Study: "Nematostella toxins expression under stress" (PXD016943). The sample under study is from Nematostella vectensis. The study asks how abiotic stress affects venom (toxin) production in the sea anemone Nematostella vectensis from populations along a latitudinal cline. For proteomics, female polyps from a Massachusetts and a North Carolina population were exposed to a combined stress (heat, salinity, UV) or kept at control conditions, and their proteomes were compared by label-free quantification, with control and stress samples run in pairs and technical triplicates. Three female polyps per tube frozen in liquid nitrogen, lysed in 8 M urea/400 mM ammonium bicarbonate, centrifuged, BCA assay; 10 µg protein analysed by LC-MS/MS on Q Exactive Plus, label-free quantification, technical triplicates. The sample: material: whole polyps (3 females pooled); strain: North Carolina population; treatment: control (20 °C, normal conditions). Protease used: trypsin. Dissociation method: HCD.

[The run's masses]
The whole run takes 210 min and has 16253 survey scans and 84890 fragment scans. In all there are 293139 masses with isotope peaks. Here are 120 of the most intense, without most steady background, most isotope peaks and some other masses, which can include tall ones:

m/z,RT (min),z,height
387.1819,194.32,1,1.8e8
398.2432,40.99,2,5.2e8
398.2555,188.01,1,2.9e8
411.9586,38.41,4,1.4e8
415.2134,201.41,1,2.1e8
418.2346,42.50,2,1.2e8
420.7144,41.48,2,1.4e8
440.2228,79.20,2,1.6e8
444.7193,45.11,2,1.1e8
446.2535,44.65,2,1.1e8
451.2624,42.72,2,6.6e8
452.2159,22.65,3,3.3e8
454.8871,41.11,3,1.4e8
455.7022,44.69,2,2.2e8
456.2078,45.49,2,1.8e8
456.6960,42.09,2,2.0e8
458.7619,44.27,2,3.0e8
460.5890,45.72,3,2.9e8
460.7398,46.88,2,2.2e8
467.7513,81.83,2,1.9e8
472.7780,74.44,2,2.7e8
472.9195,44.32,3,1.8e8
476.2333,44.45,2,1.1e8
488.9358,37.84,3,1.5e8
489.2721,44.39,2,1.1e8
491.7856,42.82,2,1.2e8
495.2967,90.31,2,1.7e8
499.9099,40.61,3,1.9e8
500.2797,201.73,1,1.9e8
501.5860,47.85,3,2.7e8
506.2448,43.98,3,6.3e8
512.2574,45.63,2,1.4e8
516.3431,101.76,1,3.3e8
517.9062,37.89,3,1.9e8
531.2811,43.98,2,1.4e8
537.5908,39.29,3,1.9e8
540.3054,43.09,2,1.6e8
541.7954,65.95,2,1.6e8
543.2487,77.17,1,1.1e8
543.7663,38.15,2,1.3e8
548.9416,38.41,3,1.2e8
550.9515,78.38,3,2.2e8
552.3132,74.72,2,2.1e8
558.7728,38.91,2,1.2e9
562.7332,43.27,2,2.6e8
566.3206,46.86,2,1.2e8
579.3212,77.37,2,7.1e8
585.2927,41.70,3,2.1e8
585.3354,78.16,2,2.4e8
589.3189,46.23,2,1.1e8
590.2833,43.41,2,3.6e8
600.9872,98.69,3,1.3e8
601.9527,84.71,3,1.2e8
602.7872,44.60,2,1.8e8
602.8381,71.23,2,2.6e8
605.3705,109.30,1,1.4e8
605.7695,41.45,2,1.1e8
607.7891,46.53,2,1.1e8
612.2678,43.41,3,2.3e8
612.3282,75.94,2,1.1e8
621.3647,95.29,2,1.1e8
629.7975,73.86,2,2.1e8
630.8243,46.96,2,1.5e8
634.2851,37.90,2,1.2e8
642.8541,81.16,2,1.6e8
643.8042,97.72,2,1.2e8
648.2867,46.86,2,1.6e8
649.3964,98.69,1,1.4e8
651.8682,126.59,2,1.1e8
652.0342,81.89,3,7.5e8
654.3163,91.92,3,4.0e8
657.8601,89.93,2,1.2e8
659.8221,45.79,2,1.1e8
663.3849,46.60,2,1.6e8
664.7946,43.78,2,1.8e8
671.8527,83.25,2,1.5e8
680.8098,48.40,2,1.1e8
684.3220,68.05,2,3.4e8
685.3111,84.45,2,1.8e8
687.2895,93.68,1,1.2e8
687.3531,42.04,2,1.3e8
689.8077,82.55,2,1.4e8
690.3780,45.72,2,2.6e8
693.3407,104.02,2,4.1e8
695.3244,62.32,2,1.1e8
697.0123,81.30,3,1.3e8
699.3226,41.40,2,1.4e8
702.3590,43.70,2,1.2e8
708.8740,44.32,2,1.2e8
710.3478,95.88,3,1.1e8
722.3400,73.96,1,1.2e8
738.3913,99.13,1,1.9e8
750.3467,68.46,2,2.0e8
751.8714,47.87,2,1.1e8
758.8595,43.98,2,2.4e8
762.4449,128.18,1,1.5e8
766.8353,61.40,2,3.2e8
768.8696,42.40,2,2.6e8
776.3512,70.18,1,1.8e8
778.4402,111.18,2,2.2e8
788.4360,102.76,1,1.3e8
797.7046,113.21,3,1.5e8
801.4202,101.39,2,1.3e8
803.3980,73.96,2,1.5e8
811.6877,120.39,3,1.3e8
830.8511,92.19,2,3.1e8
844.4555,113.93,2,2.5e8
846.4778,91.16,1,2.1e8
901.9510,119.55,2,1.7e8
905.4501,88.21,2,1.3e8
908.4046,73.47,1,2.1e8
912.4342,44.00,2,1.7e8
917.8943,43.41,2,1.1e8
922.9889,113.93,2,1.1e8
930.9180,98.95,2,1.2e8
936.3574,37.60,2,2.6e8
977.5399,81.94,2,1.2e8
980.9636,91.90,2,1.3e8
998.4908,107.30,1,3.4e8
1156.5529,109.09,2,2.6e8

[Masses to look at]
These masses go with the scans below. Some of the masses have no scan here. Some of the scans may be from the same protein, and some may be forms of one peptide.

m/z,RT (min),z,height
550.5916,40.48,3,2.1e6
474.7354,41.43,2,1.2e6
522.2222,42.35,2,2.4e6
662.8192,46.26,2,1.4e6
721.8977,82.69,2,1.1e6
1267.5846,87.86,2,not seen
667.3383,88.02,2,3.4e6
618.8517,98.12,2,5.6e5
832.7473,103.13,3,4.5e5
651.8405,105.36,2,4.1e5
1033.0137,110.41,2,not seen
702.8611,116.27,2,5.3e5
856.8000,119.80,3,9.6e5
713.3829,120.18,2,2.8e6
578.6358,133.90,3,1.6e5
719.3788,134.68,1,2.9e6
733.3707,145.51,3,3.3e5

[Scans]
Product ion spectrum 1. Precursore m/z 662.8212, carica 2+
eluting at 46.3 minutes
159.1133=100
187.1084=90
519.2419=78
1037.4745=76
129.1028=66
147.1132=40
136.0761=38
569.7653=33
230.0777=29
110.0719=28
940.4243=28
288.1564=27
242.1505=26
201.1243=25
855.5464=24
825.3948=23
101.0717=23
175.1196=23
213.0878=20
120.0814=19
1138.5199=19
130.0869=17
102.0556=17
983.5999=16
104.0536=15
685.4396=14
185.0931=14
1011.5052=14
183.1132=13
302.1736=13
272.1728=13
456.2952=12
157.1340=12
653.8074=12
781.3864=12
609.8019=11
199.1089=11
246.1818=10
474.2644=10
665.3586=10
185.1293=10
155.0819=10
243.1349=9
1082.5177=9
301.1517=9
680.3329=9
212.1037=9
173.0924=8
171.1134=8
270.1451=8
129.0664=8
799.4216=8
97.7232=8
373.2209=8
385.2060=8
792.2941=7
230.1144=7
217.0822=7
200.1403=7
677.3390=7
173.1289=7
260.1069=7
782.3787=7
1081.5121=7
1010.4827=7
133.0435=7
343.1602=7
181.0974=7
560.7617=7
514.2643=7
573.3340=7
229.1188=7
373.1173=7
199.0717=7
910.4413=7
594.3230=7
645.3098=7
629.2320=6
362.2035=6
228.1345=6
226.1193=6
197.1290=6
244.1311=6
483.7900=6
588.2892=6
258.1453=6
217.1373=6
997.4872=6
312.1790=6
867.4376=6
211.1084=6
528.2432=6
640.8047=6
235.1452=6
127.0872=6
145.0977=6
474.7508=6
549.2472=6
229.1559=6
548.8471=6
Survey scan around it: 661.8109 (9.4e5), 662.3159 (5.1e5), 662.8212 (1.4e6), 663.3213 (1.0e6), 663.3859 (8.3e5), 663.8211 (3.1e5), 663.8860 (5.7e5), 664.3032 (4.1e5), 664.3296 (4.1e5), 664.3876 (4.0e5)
Shortlist:
  SVTPDC(+57.02)ANAYVK, probability 99%
Protein: Uncharacterized protein (NEMVEDRAFT_v1g370, A7SXE4)
Ions assigned: y1-H2O+ = 129.1028, y1-NH3+ = 130.0869, Imm-C(cam) = 133.0435, Imm-Y = 136.0761, y1+ = 147.1132, a2+ = 159.1133, int. TP-CO = 171.1134, int. VT-CO = 173.1289, int. TP-H2O = 181.0974, int. VT-H2O = 183.1132, int. PD-CO = 185.0931, b2+ = 187.1084, int. TP = 199.1089, int. VT = 201.1243, int. PD = 213.0878, y2-NH3+ = 229.1559, y2+ = 246.1818, b3-H2O+ = 270.1451, b3+ = 288.1564, int. PDC(+57.02) = 373.1173, b4+ = 385.2060, y9++ = 519.2419, y10-H2O++ = 560.7617, y10++ = 569.7653, y5+ = 594.3230, int. PDC(+57.02)ANA = 629.2320, p-H2O++ = 653.8074, y6+ = 665.3586, y7+ = 825.3948, y8+ = 940.4243, y9+ = 1037.4745, y10+ = 1138.5199

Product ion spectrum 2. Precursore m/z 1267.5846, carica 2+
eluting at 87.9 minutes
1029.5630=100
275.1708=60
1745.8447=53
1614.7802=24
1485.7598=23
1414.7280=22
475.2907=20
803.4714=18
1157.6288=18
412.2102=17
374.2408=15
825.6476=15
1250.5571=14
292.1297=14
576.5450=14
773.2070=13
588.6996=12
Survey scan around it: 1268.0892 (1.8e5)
Shortlist:
  EASESGDLMEAQEQPESQLTVGAK, probability 90%
Protein: Mitochondrial import inner membrane translocase subunit Tim21 (NEMVEDRAFT_v1g245816, A7SK73)
Ions assigned: y3+ = 275.1708, y4+ = 374.2408, y5+ = 475.2907, y8+ = 803.4714, y10+ = 1029.5630, y11+ = 1157.6288, y13+ = 1414.7280, y14+ = 1485.7598, y15+ = 1614.7802, y16+ = 1745.8447

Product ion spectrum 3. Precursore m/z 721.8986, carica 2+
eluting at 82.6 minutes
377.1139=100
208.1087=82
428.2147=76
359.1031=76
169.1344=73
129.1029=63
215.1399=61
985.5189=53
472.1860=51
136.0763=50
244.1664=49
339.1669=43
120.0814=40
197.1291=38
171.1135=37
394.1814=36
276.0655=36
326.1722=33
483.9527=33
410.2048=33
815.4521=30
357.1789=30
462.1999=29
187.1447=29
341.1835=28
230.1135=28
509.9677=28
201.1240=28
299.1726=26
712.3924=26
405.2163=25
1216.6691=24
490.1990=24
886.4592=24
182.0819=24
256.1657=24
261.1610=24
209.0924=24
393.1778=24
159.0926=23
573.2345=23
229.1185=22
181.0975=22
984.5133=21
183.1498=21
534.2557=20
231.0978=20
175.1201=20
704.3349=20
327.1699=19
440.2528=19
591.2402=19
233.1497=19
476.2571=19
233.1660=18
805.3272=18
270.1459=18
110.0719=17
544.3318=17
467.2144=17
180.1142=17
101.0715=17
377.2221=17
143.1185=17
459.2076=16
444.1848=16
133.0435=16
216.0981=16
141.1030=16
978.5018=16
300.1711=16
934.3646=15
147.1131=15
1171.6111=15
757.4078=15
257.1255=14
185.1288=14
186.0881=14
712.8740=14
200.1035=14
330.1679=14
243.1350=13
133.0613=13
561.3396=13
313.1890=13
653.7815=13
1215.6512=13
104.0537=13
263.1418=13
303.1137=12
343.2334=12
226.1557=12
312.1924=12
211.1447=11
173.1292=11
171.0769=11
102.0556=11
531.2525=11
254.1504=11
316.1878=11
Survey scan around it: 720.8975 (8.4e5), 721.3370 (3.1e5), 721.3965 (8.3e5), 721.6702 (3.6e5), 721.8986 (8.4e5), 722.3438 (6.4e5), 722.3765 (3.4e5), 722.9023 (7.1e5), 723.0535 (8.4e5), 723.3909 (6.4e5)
Shortlist:
  VATSVVEEGLDVPK, probability 90%
Protein: Dicer 1 (U3MHS9)
Ions assigned: Imm-E = 102.0556, y1-H2O+ = 129.1029, a2+ = 143.1185, y1+ = 147.1131, b2+ = 171.1135, y2-H2O+ = 226.1557, y2+ = 244.1664, b3-H2O+ = 254.1504, b4-H2O+ = 341.1835, y3+ = 343.2334, b5-H2O+ = 440.2528, p-H2O++ = 712.8740, y7+ = 757.4078, y8+ = 886.4592, b10+ = 985.5189, y11+ = 1171.6111

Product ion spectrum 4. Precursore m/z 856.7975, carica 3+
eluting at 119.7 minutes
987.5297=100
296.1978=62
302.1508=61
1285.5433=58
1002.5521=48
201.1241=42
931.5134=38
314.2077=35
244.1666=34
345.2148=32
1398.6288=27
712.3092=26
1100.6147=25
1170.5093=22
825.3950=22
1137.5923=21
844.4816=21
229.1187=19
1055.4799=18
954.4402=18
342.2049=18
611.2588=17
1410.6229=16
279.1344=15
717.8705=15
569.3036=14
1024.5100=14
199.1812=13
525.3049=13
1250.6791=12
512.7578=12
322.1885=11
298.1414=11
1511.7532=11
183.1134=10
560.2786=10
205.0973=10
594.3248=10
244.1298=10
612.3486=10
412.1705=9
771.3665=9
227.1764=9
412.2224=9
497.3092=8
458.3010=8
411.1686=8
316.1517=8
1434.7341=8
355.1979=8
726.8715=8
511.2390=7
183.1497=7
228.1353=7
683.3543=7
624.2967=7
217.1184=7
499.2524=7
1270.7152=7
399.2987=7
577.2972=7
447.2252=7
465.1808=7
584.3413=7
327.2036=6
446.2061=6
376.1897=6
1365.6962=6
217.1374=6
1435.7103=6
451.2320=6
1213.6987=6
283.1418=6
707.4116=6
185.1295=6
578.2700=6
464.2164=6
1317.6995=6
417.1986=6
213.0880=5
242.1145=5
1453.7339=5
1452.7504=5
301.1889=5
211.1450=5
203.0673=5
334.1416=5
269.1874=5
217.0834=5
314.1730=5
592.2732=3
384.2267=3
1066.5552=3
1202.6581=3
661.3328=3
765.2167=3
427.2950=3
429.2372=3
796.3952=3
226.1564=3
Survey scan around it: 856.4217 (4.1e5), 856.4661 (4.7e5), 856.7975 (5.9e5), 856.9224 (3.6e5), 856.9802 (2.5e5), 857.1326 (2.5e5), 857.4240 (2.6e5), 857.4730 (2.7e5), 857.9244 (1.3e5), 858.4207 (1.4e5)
Shortlist:
  IDLPIRDQDALDSLASGDTIITPK isolated at M+1, probability 99%
Protein: Dicer 1 (U3MHS9)
Ions assigned: a2+ = 201.1241, y2-H2O+ = 226.1564, b2+ = 229.1187, y2+ = 244.1666, int. LDS-H2O = 298.1414, a3+ = 314.2077, int. LDS = 316.1517, y3-H2O+ = 327.2036, b3+ = 342.2049, y3+ = 345.2148, int. LDSL = 429.2372, y4+ = 458.3010, b10++ = 569.3036, b12++ = 683.3543, b13-H2O++ = 717.8705, b13++ = 726.8715, y8+ = 844.4816, y9+ = 931.5134, y10+ = 1002.5521, b9+ = 1066.5552, b10+ = 1137.5923, y12+ = 1202.6581, b11+ = 1250.6791, y13+ = 1317.6995, b12+ = 1365.6962, b13-H2O+ = 1434.7341, b13-NH3+ = 1435.7103, b13+ = 1452.7504

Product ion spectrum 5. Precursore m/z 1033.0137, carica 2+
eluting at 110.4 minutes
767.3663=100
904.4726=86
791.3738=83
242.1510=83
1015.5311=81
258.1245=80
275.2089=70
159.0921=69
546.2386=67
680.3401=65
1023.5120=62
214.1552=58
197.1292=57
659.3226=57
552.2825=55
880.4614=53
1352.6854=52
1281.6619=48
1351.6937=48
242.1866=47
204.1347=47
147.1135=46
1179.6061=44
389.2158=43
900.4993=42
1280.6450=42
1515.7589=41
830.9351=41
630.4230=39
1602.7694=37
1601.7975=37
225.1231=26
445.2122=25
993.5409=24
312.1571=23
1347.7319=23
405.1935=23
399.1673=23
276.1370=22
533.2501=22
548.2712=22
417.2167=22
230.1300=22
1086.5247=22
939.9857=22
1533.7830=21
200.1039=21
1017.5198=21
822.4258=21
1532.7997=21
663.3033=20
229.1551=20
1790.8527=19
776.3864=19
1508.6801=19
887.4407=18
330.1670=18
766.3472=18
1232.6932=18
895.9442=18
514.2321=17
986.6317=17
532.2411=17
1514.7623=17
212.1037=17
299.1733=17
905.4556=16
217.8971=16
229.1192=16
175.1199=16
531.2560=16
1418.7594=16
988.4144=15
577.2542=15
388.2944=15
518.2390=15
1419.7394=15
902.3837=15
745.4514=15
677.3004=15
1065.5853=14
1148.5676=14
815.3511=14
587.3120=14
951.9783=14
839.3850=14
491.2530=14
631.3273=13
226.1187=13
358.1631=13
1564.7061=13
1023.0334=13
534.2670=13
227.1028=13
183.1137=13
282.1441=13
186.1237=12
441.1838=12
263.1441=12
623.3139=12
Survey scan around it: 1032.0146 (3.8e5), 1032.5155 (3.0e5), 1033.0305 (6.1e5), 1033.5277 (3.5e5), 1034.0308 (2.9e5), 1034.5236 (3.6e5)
Shortlist:
  QLGYSYATDALLSGAYGQGK isolated at M+2, probability 98%
Protein: SRCR domain-containing protein (NEMVEDRAFT_v1g124706, A7SND8)
Ions assigned: y1+ = 147.1135, y2-H2O+ = 186.1237, y2+ = 204.1347, a2+ = 214.1552, b2-NH3+ = 225.1231, b2+ = 242.1510, b3-NH3+ = 282.1441, b3+ = 299.1733, y4+ = 389.2158, b4-NH3+ = 445.2122, b5-H2O+ = 531.2560, b5-NH3+ = 532.2411, y5+ = 552.2825, y6+ = 623.3139, y7-NH3+ = 663.3033, y7+ = 680.3401, b7-NH3+ = 766.3472, y8+ = 767.3663, y9+ = 880.4614, y10+ = 993.5409, p-NH3++ = 1023.5120, y12+ = 1179.6061, y13+ = 1280.6450, y14+ = 1351.6937, y14+ iso1 = 1352.6854, y15+ = 1514.7623, y15+ iso1 = 1515.7589, y16+ = 1601.7975

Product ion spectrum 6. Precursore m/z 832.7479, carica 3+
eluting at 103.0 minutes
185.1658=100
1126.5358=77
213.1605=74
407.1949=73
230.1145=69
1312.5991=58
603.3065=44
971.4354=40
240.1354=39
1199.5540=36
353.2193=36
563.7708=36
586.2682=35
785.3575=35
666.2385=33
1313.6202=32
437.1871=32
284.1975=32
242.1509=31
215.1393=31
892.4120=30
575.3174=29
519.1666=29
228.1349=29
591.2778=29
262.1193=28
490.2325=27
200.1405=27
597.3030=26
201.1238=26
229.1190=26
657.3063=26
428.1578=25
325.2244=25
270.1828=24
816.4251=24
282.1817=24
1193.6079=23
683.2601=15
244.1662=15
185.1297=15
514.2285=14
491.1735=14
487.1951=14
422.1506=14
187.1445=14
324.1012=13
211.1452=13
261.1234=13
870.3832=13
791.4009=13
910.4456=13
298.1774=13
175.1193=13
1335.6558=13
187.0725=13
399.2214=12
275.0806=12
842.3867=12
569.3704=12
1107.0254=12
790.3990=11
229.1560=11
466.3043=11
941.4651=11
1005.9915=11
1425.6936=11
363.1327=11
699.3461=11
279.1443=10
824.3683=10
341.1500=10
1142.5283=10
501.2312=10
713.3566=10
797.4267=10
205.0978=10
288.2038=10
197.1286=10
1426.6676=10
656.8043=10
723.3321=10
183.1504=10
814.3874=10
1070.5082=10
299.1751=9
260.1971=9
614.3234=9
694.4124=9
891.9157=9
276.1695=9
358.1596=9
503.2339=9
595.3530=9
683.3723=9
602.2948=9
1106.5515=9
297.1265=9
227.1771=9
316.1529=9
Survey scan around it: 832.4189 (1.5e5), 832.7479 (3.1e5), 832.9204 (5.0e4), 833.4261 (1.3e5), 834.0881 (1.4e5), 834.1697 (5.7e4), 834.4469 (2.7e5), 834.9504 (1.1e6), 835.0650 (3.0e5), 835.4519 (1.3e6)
Shortlist:
  VLANSEVVEELGEPIMGHGEETR isolated at M+1, probability 85%
  VLAN(+0.98)SEVVEELGEPIMGHGEETR, probability 10%
A deamidated peptide is hard to tell from a heavier isotope of the unmodified one.
Protein: Mitochondrial import inner membrane translocase subunit Tim21 (NEMVEDRAFT_v1g245816, A7SK73)
Ions assigned under the best match: y1+ = 175.1193, a2+ = 185.1658, b2+ = 213.1605, y2+ = 276.1695, b3+ = 284.1975, int. LAN = 299.1751, int. SEV = 316.1529, int. VEE = 358.1596, y10++ = 563.7708, y5+ = 591.2778, b6+ = 614.3234, y12++ = 656.8043, y12++ iso1 = 657.3063, y13++ = 713.3566, y7+ = 785.3575, y15++ = 842.3867, y16++ = 891.9157, y16++ iso1 = 892.4120, y17++ = 941.4651, y18++ = 1005.9915, y10+ = 1126.5358, y12+ = 1312.5991, y13+ = 1425.6936

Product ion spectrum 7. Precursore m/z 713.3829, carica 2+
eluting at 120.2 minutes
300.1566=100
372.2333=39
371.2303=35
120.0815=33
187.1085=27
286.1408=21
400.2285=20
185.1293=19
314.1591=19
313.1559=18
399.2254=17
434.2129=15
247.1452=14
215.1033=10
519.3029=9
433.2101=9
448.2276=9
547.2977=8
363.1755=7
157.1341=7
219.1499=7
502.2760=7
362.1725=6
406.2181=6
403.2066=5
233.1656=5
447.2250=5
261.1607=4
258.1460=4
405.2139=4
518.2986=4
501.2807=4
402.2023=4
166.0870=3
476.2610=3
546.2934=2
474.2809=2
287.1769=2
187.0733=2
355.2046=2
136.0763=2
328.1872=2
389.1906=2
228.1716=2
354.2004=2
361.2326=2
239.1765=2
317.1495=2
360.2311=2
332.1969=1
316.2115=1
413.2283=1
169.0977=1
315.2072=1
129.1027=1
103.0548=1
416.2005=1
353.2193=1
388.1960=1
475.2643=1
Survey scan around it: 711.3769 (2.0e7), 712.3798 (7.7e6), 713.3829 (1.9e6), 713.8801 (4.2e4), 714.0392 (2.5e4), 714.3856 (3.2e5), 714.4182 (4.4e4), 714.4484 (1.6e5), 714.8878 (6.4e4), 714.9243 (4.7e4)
Shortlist:
  KSRSSQSFLTER, probability 30%
Protein: Uncharacterized protein (NEMVEDRAFT_v1g239612, A7RNL0), if the peptide is right
Ions assigned: Imm-F = 120.0815, b3-NH3+ = 355.2046, b3+ = 372.2333, y3+ = 405.2139, b9-H2O++ = 502.2760, y4+ = 518.2986, b5+ = 546.2934

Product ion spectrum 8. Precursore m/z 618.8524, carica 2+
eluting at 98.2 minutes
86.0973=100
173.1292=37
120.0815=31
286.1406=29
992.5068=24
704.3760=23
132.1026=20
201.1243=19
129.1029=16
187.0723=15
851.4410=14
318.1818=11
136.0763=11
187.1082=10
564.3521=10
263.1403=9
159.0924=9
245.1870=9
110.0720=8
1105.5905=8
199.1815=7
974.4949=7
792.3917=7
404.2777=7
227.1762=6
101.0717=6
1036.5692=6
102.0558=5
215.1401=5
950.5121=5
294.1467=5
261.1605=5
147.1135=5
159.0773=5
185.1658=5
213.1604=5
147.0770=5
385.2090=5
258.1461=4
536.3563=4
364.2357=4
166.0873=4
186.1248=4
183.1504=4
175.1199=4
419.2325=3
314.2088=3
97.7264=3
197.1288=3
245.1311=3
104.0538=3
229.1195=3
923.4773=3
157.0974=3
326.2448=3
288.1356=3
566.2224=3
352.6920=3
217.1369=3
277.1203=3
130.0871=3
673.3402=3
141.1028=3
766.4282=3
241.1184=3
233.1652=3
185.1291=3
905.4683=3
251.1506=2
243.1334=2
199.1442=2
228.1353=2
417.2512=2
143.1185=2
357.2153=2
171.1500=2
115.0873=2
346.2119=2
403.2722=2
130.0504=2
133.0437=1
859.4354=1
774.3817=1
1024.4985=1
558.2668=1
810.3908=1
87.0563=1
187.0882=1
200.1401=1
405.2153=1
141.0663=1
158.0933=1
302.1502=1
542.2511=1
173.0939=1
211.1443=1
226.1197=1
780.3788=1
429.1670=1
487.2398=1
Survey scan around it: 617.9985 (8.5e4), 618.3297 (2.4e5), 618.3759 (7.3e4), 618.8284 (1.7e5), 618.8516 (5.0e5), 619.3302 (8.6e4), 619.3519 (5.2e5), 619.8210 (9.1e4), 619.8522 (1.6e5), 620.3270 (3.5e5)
Shortlist:
  TVLLHPDSELL, probability 99%
Protein: Dicer 1 (U3MHS9)
Ions assigned: Imm-L/I = 86.0973, Imm-E = 102.0558, Imm-H = 110.0720, y1+ = 132.1026, a2+ = 173.1292, int. VL-CO = 185.1658, b2+ = 201.1243, int. VL = 213.1604, int. EL-CO = 215.1401, y2-H2O+ = 227.1762, int. EL = 243.1334, y2+ = 245.1870, int. LH = 251.1506, b3+ = 314.2088, int. VLL = 326.2448, int. LLH = 364.2357, a5+ = 536.3563, b5+ = 564.3521, y6+ = 673.3402, y7-H2O+ = 792.3917, y7+ = 810.3908, y8-H2O+ = 905.4683, y8+ = 923.4773, b9-H2O+ = 974.4949, b9+ = 992.5068, y9+ = 1036.5692, b10+ = 1105.5905

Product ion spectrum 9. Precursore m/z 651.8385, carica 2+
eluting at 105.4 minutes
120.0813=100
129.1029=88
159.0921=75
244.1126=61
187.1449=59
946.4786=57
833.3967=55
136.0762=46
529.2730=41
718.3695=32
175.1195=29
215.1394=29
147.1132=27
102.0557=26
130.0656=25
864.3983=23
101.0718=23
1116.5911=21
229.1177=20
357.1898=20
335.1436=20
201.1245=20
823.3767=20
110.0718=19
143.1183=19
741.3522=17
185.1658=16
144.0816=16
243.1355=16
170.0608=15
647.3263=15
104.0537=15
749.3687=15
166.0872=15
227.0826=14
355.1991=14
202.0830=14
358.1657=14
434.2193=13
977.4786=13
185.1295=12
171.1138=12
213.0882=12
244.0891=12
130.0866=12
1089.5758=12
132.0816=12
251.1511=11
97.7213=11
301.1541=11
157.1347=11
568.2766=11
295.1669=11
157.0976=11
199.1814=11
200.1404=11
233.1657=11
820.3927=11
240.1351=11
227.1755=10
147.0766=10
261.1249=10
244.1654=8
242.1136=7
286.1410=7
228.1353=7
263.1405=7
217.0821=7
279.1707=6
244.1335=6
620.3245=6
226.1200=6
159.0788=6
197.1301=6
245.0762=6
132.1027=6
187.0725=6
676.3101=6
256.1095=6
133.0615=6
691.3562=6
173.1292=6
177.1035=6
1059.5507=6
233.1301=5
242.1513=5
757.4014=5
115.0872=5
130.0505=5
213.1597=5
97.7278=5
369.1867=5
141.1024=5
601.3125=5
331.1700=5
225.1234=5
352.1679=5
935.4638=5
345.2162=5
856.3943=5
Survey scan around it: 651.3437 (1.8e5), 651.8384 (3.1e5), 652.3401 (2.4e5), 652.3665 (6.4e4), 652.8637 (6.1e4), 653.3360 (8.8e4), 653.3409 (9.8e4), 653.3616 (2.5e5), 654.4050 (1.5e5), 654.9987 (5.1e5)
Shortlist:
  WGILDANVVC(+57.02)R, probability 99%
Protein: SRCR domain-containing protein (NEMVEDRAFT_v1g124706, A7SND8)
Ions assigned: Imm-W = 159.0921, y1+ = 175.1195, b2+ = 244.1126, y2+ = 335.1436, b3+ = 357.1898, y3+ = 434.2193, y5+ = 647.3263, y6+ = 718.3695, y7+ = 833.3967, y8+ = 946.4786, y9+ = 1059.5507, y10+ = 1116.5911

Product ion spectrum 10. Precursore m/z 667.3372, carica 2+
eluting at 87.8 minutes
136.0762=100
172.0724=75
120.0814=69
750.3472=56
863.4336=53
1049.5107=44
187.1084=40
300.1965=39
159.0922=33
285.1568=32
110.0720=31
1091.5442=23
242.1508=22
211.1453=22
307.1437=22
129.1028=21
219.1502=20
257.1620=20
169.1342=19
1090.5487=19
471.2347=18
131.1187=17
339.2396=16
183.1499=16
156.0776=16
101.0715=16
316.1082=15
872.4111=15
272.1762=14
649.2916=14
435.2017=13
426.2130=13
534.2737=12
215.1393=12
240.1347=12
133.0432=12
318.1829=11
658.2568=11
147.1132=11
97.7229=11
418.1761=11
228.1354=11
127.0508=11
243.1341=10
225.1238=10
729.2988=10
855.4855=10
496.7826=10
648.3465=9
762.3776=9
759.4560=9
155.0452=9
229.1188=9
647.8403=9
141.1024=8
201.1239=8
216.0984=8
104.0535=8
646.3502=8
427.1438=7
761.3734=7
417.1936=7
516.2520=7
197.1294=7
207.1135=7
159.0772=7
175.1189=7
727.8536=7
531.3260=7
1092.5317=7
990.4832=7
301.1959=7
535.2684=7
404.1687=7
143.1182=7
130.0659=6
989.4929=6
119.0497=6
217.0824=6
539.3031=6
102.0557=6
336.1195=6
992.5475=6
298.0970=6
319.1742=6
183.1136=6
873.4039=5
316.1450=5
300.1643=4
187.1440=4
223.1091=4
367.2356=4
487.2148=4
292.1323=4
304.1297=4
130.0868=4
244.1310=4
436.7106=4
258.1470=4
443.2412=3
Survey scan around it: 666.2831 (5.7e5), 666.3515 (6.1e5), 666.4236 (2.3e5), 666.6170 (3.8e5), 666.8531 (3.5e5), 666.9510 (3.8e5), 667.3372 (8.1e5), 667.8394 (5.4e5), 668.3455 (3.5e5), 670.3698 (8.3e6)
Shortlist:
  GNIWLTDVQC(+57.02)K, probability 99%
Protein: SRCR domain-containing protein (NEMVEDRAFT_v1g124706, A7SND8)
Ions assigned: Imm-Q = 101.0715, y1-H2O+ = 129.1028, y1-NH3+ = 130.0868, Imm-C(cam) = 133.0432, y1+ = 147.1132, b2-NH3+ = 155.0452, Imm-W = 159.0922, b2+ = 172.0724, a3+ = 257.1620, b3+ = 285.1568, y2+ = 307.1437, y5-H2O++ = 316.1450, y3-H2O+ = 417.1936, y3-NH3+ = 418.1761, y3+ = 435.2017, a4+ = 443.2412, b4+ = 471.2347, y8-H2O++ = 516.2520, y4+ = 534.2737, y5+ = 649.2916, y6+ = 750.3472, y7+ = 863.4336, y8+ = 1049.5107

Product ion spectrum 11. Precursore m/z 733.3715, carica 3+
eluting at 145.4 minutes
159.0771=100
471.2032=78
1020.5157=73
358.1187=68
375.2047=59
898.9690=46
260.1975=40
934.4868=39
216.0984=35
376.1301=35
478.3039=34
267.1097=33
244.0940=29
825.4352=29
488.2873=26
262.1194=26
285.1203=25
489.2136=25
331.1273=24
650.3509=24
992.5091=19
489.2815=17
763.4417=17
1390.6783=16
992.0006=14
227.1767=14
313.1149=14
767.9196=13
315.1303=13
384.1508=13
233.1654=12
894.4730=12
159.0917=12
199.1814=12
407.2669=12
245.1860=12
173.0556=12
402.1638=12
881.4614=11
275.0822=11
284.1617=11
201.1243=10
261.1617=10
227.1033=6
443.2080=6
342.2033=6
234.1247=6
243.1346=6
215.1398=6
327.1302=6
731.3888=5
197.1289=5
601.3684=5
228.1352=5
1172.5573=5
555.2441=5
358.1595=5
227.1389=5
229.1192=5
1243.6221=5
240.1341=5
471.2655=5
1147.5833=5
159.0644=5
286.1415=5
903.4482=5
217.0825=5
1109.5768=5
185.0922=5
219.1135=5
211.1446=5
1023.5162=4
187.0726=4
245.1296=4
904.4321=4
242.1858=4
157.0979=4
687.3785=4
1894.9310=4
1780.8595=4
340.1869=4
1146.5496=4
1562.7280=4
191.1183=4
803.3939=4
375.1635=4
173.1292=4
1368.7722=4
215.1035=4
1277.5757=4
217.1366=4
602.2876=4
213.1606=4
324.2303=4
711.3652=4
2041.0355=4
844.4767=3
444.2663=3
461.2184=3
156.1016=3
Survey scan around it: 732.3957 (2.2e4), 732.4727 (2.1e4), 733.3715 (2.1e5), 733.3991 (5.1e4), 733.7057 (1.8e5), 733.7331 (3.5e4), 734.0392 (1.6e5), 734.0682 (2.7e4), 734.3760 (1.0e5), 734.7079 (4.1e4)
Shortlist:
  SAGDAFDLERLEMLGDAFLK, probability 99%
Protein: Dicer 1 (U3MHS9)
Ions assigned: b2+ = 159.0771, int. GD = 173.0556, int. DA = 187.0726, int. AF-CO = 191.1183, int. DL-CO = 201.1243, int. LE-CO = 215.1398, b3+ = 216.0984, int. AF = 219.1135, int. DL = 229.1192, int. FL-CO = 233.1654, y2-H2O+ = 242.1858, int. LE = 243.1346, int. AGD = 244.0940, y2+ = 260.1975, int. FL = 261.1617, int. LGD = 286.1415, b4-H2O+ = 313.1149, int. AGDA = 315.1303, b4+ = 331.1273, int. DLE = 358.1595, b5-H2O+ = 384.1508, b5+ = 402.1638, y3+ = 407.2669, y4+ = 478.3039, y6+ = 650.3509, y7+ = 763.4417, y13++ = 767.9196, b15++ = 803.3939, y14++ = 825.4352, y8+ = 894.4730, y15++ = 898.9690, y16++ = 934.4868, y17++ = 992.0006, y17++ iso1 = 992.5091, y18++ = 1020.5157, y9+ = 1023.5162

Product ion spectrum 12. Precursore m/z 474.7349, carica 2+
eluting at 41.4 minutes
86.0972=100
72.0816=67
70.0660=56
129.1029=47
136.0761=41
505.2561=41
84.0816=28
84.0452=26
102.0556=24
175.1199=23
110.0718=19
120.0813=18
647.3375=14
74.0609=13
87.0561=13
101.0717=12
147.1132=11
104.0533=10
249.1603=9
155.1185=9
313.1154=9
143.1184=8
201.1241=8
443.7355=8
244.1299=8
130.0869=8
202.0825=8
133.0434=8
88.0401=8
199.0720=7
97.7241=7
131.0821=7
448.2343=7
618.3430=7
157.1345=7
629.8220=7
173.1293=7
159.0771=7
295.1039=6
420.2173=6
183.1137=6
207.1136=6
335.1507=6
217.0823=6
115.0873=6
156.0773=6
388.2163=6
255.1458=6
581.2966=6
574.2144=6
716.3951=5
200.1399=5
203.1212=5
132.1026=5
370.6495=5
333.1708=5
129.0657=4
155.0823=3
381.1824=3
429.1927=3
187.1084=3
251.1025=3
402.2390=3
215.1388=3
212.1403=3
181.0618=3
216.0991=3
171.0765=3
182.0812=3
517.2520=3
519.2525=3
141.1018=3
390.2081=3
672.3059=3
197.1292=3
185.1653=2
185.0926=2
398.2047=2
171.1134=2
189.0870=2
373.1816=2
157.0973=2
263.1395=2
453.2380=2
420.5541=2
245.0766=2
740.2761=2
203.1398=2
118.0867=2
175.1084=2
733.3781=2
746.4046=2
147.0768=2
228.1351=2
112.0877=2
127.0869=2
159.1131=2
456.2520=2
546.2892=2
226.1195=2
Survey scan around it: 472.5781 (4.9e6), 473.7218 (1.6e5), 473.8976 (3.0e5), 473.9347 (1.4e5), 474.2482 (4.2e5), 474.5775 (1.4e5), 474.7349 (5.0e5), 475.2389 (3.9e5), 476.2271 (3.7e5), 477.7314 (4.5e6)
Shortlist:
  ESNIGLC(+57.02)R, probability 99%
Protein: SRCR domain-containing protein (NEMVEDRAFT_v1g124706, A7SND8)
Ions assigned: Imm-E-H2O = 84.0452, Imm-L/I = 86.0972, Imm-N = 87.0561, a1+ = 102.0556, Imm-R-NH3 = 112.0877, Imm-C(cam) = 133.0434, y1+ = 175.1199, a2+ = 189.0870, b2-H2O+ = 199.0720, b2+ = 217.0823, b3-H2O+ = 313.1154, y2+ = 335.1507, y3+ = 448.2343, y4+ = 505.2561, y5+ = 618.3430

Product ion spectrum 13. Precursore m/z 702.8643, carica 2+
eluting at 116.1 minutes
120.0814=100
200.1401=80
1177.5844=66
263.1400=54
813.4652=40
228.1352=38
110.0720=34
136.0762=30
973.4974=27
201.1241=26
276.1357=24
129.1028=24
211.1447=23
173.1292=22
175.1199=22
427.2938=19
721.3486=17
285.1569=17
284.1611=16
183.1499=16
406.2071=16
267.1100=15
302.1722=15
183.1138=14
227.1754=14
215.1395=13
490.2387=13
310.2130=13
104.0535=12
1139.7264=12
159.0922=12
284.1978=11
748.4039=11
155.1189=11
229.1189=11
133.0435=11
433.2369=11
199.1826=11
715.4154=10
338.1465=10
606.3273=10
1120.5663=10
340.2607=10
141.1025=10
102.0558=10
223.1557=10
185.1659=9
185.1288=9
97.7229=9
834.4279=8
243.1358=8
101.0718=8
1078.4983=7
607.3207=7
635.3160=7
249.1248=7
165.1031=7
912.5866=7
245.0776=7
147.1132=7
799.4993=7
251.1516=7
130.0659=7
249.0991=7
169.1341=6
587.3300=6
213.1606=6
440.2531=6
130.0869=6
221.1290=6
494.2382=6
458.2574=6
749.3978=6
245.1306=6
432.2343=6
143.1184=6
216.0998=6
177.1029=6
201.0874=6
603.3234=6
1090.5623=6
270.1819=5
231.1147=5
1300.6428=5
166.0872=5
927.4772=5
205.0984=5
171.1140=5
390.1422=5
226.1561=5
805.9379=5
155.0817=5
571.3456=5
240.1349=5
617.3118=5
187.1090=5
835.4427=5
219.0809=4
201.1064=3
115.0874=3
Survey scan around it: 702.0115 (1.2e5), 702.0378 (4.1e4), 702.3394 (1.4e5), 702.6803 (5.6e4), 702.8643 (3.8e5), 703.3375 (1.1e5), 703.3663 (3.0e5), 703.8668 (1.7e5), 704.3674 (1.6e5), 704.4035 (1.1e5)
Shortlist:
  NIGFC(+57.02)PILWER, probability 99%
Protein: SRCR domain-containing protein (NEMVEDRAFT_v1g124706, A7SND8)
Ions assigned: Imm-E = 102.0558, Imm-F = 120.0814, Imm-C(cam) = 133.0435, Imm-W = 159.0922, y1+ = 175.1199, a2+ = 200.1401, b2+ = 228.1352, b3+ = 285.1569, y3+ = 490.2387, y4+ = 603.3234, y6+ = 813.4652, y7+ = 973.4974, y8+ = 1120.5663, y9+ = 1177.5844

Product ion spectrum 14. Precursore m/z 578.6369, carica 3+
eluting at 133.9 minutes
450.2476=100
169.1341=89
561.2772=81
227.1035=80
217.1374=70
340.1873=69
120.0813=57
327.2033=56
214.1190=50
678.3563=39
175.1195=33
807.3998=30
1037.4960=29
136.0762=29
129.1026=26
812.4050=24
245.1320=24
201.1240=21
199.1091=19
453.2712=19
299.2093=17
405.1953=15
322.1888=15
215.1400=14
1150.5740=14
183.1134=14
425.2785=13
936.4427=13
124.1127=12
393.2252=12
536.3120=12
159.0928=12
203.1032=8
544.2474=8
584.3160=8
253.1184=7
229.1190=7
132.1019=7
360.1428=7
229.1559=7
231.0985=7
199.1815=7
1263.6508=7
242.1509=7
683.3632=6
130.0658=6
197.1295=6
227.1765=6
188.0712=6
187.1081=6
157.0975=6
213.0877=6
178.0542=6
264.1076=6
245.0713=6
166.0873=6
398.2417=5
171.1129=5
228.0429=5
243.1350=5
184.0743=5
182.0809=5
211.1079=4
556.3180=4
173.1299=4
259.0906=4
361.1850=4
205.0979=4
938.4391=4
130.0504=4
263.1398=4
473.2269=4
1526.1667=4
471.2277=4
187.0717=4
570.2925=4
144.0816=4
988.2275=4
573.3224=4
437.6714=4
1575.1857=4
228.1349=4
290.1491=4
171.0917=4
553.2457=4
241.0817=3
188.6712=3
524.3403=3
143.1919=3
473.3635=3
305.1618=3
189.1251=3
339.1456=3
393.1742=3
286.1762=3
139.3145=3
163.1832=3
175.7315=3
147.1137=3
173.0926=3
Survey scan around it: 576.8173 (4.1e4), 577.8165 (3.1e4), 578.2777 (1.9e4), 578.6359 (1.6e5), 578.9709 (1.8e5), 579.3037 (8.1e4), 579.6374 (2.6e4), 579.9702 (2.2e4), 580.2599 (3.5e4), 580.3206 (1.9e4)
Shortlist:
  LMPEIITEEVEGAFR, probability 99%
Protein: Dicer 1 (U3MHS9)
Ions assigned: Imm-F = 120.0813, y1+ = 175.1195, a2+ = 217.1374, b2+ = 245.1320, y5++ = 290.1491, y2-NH3+ = 305.1618, y2+ = 322.1888, int. PEI = 340.1873, int. TEE = 360.1428, y3+ = 393.2252, y4+ = 450.2476, int. PEII = 453.2712, b4+ = 471.2277, int. ITEE = 473.2269, a5+ = 556.3180, y5-H2O+ = 561.2772, b5+ = 584.3160, y6+ = 678.3563, int. PEIITE = 683.3632, y7+ = 807.3998, y8+ = 936.4427, y9+ = 1037.4960, y10+ = 1150.5740, y11+ = 1263.6508

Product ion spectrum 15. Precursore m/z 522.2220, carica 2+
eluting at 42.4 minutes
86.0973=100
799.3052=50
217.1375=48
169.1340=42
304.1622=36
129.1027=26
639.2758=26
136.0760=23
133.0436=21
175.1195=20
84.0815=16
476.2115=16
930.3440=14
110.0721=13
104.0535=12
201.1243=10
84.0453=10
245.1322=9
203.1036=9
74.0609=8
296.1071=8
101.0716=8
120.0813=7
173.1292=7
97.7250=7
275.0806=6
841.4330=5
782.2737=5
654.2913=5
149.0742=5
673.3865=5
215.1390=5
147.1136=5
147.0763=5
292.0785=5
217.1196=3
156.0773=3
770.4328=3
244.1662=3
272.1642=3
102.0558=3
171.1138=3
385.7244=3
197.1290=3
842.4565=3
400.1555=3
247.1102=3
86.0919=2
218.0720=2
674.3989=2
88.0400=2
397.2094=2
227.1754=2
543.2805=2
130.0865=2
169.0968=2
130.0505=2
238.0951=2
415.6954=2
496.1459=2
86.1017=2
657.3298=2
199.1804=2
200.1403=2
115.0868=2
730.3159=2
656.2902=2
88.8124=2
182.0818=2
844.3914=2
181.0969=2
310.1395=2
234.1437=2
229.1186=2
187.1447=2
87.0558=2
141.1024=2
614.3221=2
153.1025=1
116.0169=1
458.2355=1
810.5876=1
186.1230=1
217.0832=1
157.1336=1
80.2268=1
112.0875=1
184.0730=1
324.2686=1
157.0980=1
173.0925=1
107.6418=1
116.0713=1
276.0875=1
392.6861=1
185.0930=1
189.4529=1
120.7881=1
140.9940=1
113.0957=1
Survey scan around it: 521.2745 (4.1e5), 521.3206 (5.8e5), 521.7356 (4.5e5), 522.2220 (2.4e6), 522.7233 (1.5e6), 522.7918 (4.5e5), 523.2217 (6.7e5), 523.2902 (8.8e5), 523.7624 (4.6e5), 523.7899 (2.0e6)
Shortlist:
  IMC(+57.02)YGDER, probability 99%
Protein: SRCR domain-containing protein (NEMVEDRAFT_v1g124706, A7SND8)
Ions assigned: Imm-E-H2O = 84.0453, Imm-L/I = 86.0973, Imm-D = 88.0400, Imm-E = 102.0558, Imm-M = 104.0535, Imm-R-NH3 = 112.0875, Imm-C(cam) = 133.0436, Imm-Y = 136.0760, y1+ = 175.1195, a2+ = 217.1375, b2+ = 245.1322, int. MC(+57.02) = 292.0785, y2+ = 304.1622, y6++ = 400.1555, y4+ = 476.2115, y5+ = 639.2758, y6-NH3+ = 782.2737, y6+ = 799.3052, y7+ = 930.3440

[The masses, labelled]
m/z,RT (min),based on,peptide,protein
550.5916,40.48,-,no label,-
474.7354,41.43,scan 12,ESNIGLC(+57.02)R,SRCR domain-containing protein (A7SND8)
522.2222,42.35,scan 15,IMC(+57.02)YGDER,SRCR domain-containing protein (A7SND8)
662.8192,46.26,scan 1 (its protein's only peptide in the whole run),SVTPDC(+57.02)ANAYVK,Uncharacterized protein (A7SXE4) (rests on one peptide)
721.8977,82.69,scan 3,VATSVVEEGLDVPK,Dicer 1 (U3MHS9)
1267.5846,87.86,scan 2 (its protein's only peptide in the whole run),EASESGDLMEAQEQPESQLTVGAK,Mitochondrial import inner membrane translocase subunit Tim21 (A7SK73) (rests on one peptide)
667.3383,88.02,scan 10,GNIWLTDVQC(+57.02)K,SRCR domain-containing protein (A7SND8)
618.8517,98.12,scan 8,TVLLHPDSELL,Dicer 1 (U3MHS9)
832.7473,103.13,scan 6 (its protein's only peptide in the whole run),VLANSEVVEELGEPIMGHGEETR isolated at M+1,Mitochondrial import inner membrane translocase subunit Tim21 (A7SK73) (rests on one peptide)
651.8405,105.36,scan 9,WGILDANVVC(+57.02)R,SRCR domain-containing protein (A7SND8)
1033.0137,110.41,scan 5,QLGYSYATDALLSGAYGQGK isolated at M+2,SRCR domain-containing protein (A7SND8)
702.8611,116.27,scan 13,NIGFC(+57.02)PILWER,SRCR domain-containing protein (A7SND8)
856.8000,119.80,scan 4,IDLPIRDQDALDSLASGDTIITPK isolated at M+1,Dicer 1 (U3MHS9)
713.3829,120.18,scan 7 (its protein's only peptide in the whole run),KSRSSQSFLTER (only a guess),"Uncharacterized protein (A7RNL0), if the peptide is right (rests on one peptide)"
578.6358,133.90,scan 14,LMPEIITEEVEGAFR,Dicer 1 (U3MHS9)
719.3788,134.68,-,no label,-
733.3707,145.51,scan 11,SAGDAFDLERLEMLGDAFLK,Dicer 1 (U3MHS9)

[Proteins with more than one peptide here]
- Scans 2 and 6: 2 peptides of Mitochondrial import inner membrane translocase subunit Tim21 (NEMVEDRAFT_v1g245816, A7SK73). These scans cover residues 87-110 and 159-181 of its 251 residues.
- Scans 3, 4, 8, 11 and 14: 5 peptides of Dicer 1 (U3MHS9). These scans cover residues 456-469, 584-598, 824-847, 1039-1049 and 1057-1076 of its 1516 residues.
- Scans 5, 9, 10, 12, 13 and 15: 6 peptides of SRCR domain-containing protein (NEMVEDRAFT_v1g124706, A7SND8). These scans cover residues 38-57, 65-83, 136-146, 167-177 and 180-187 of its 207 residues.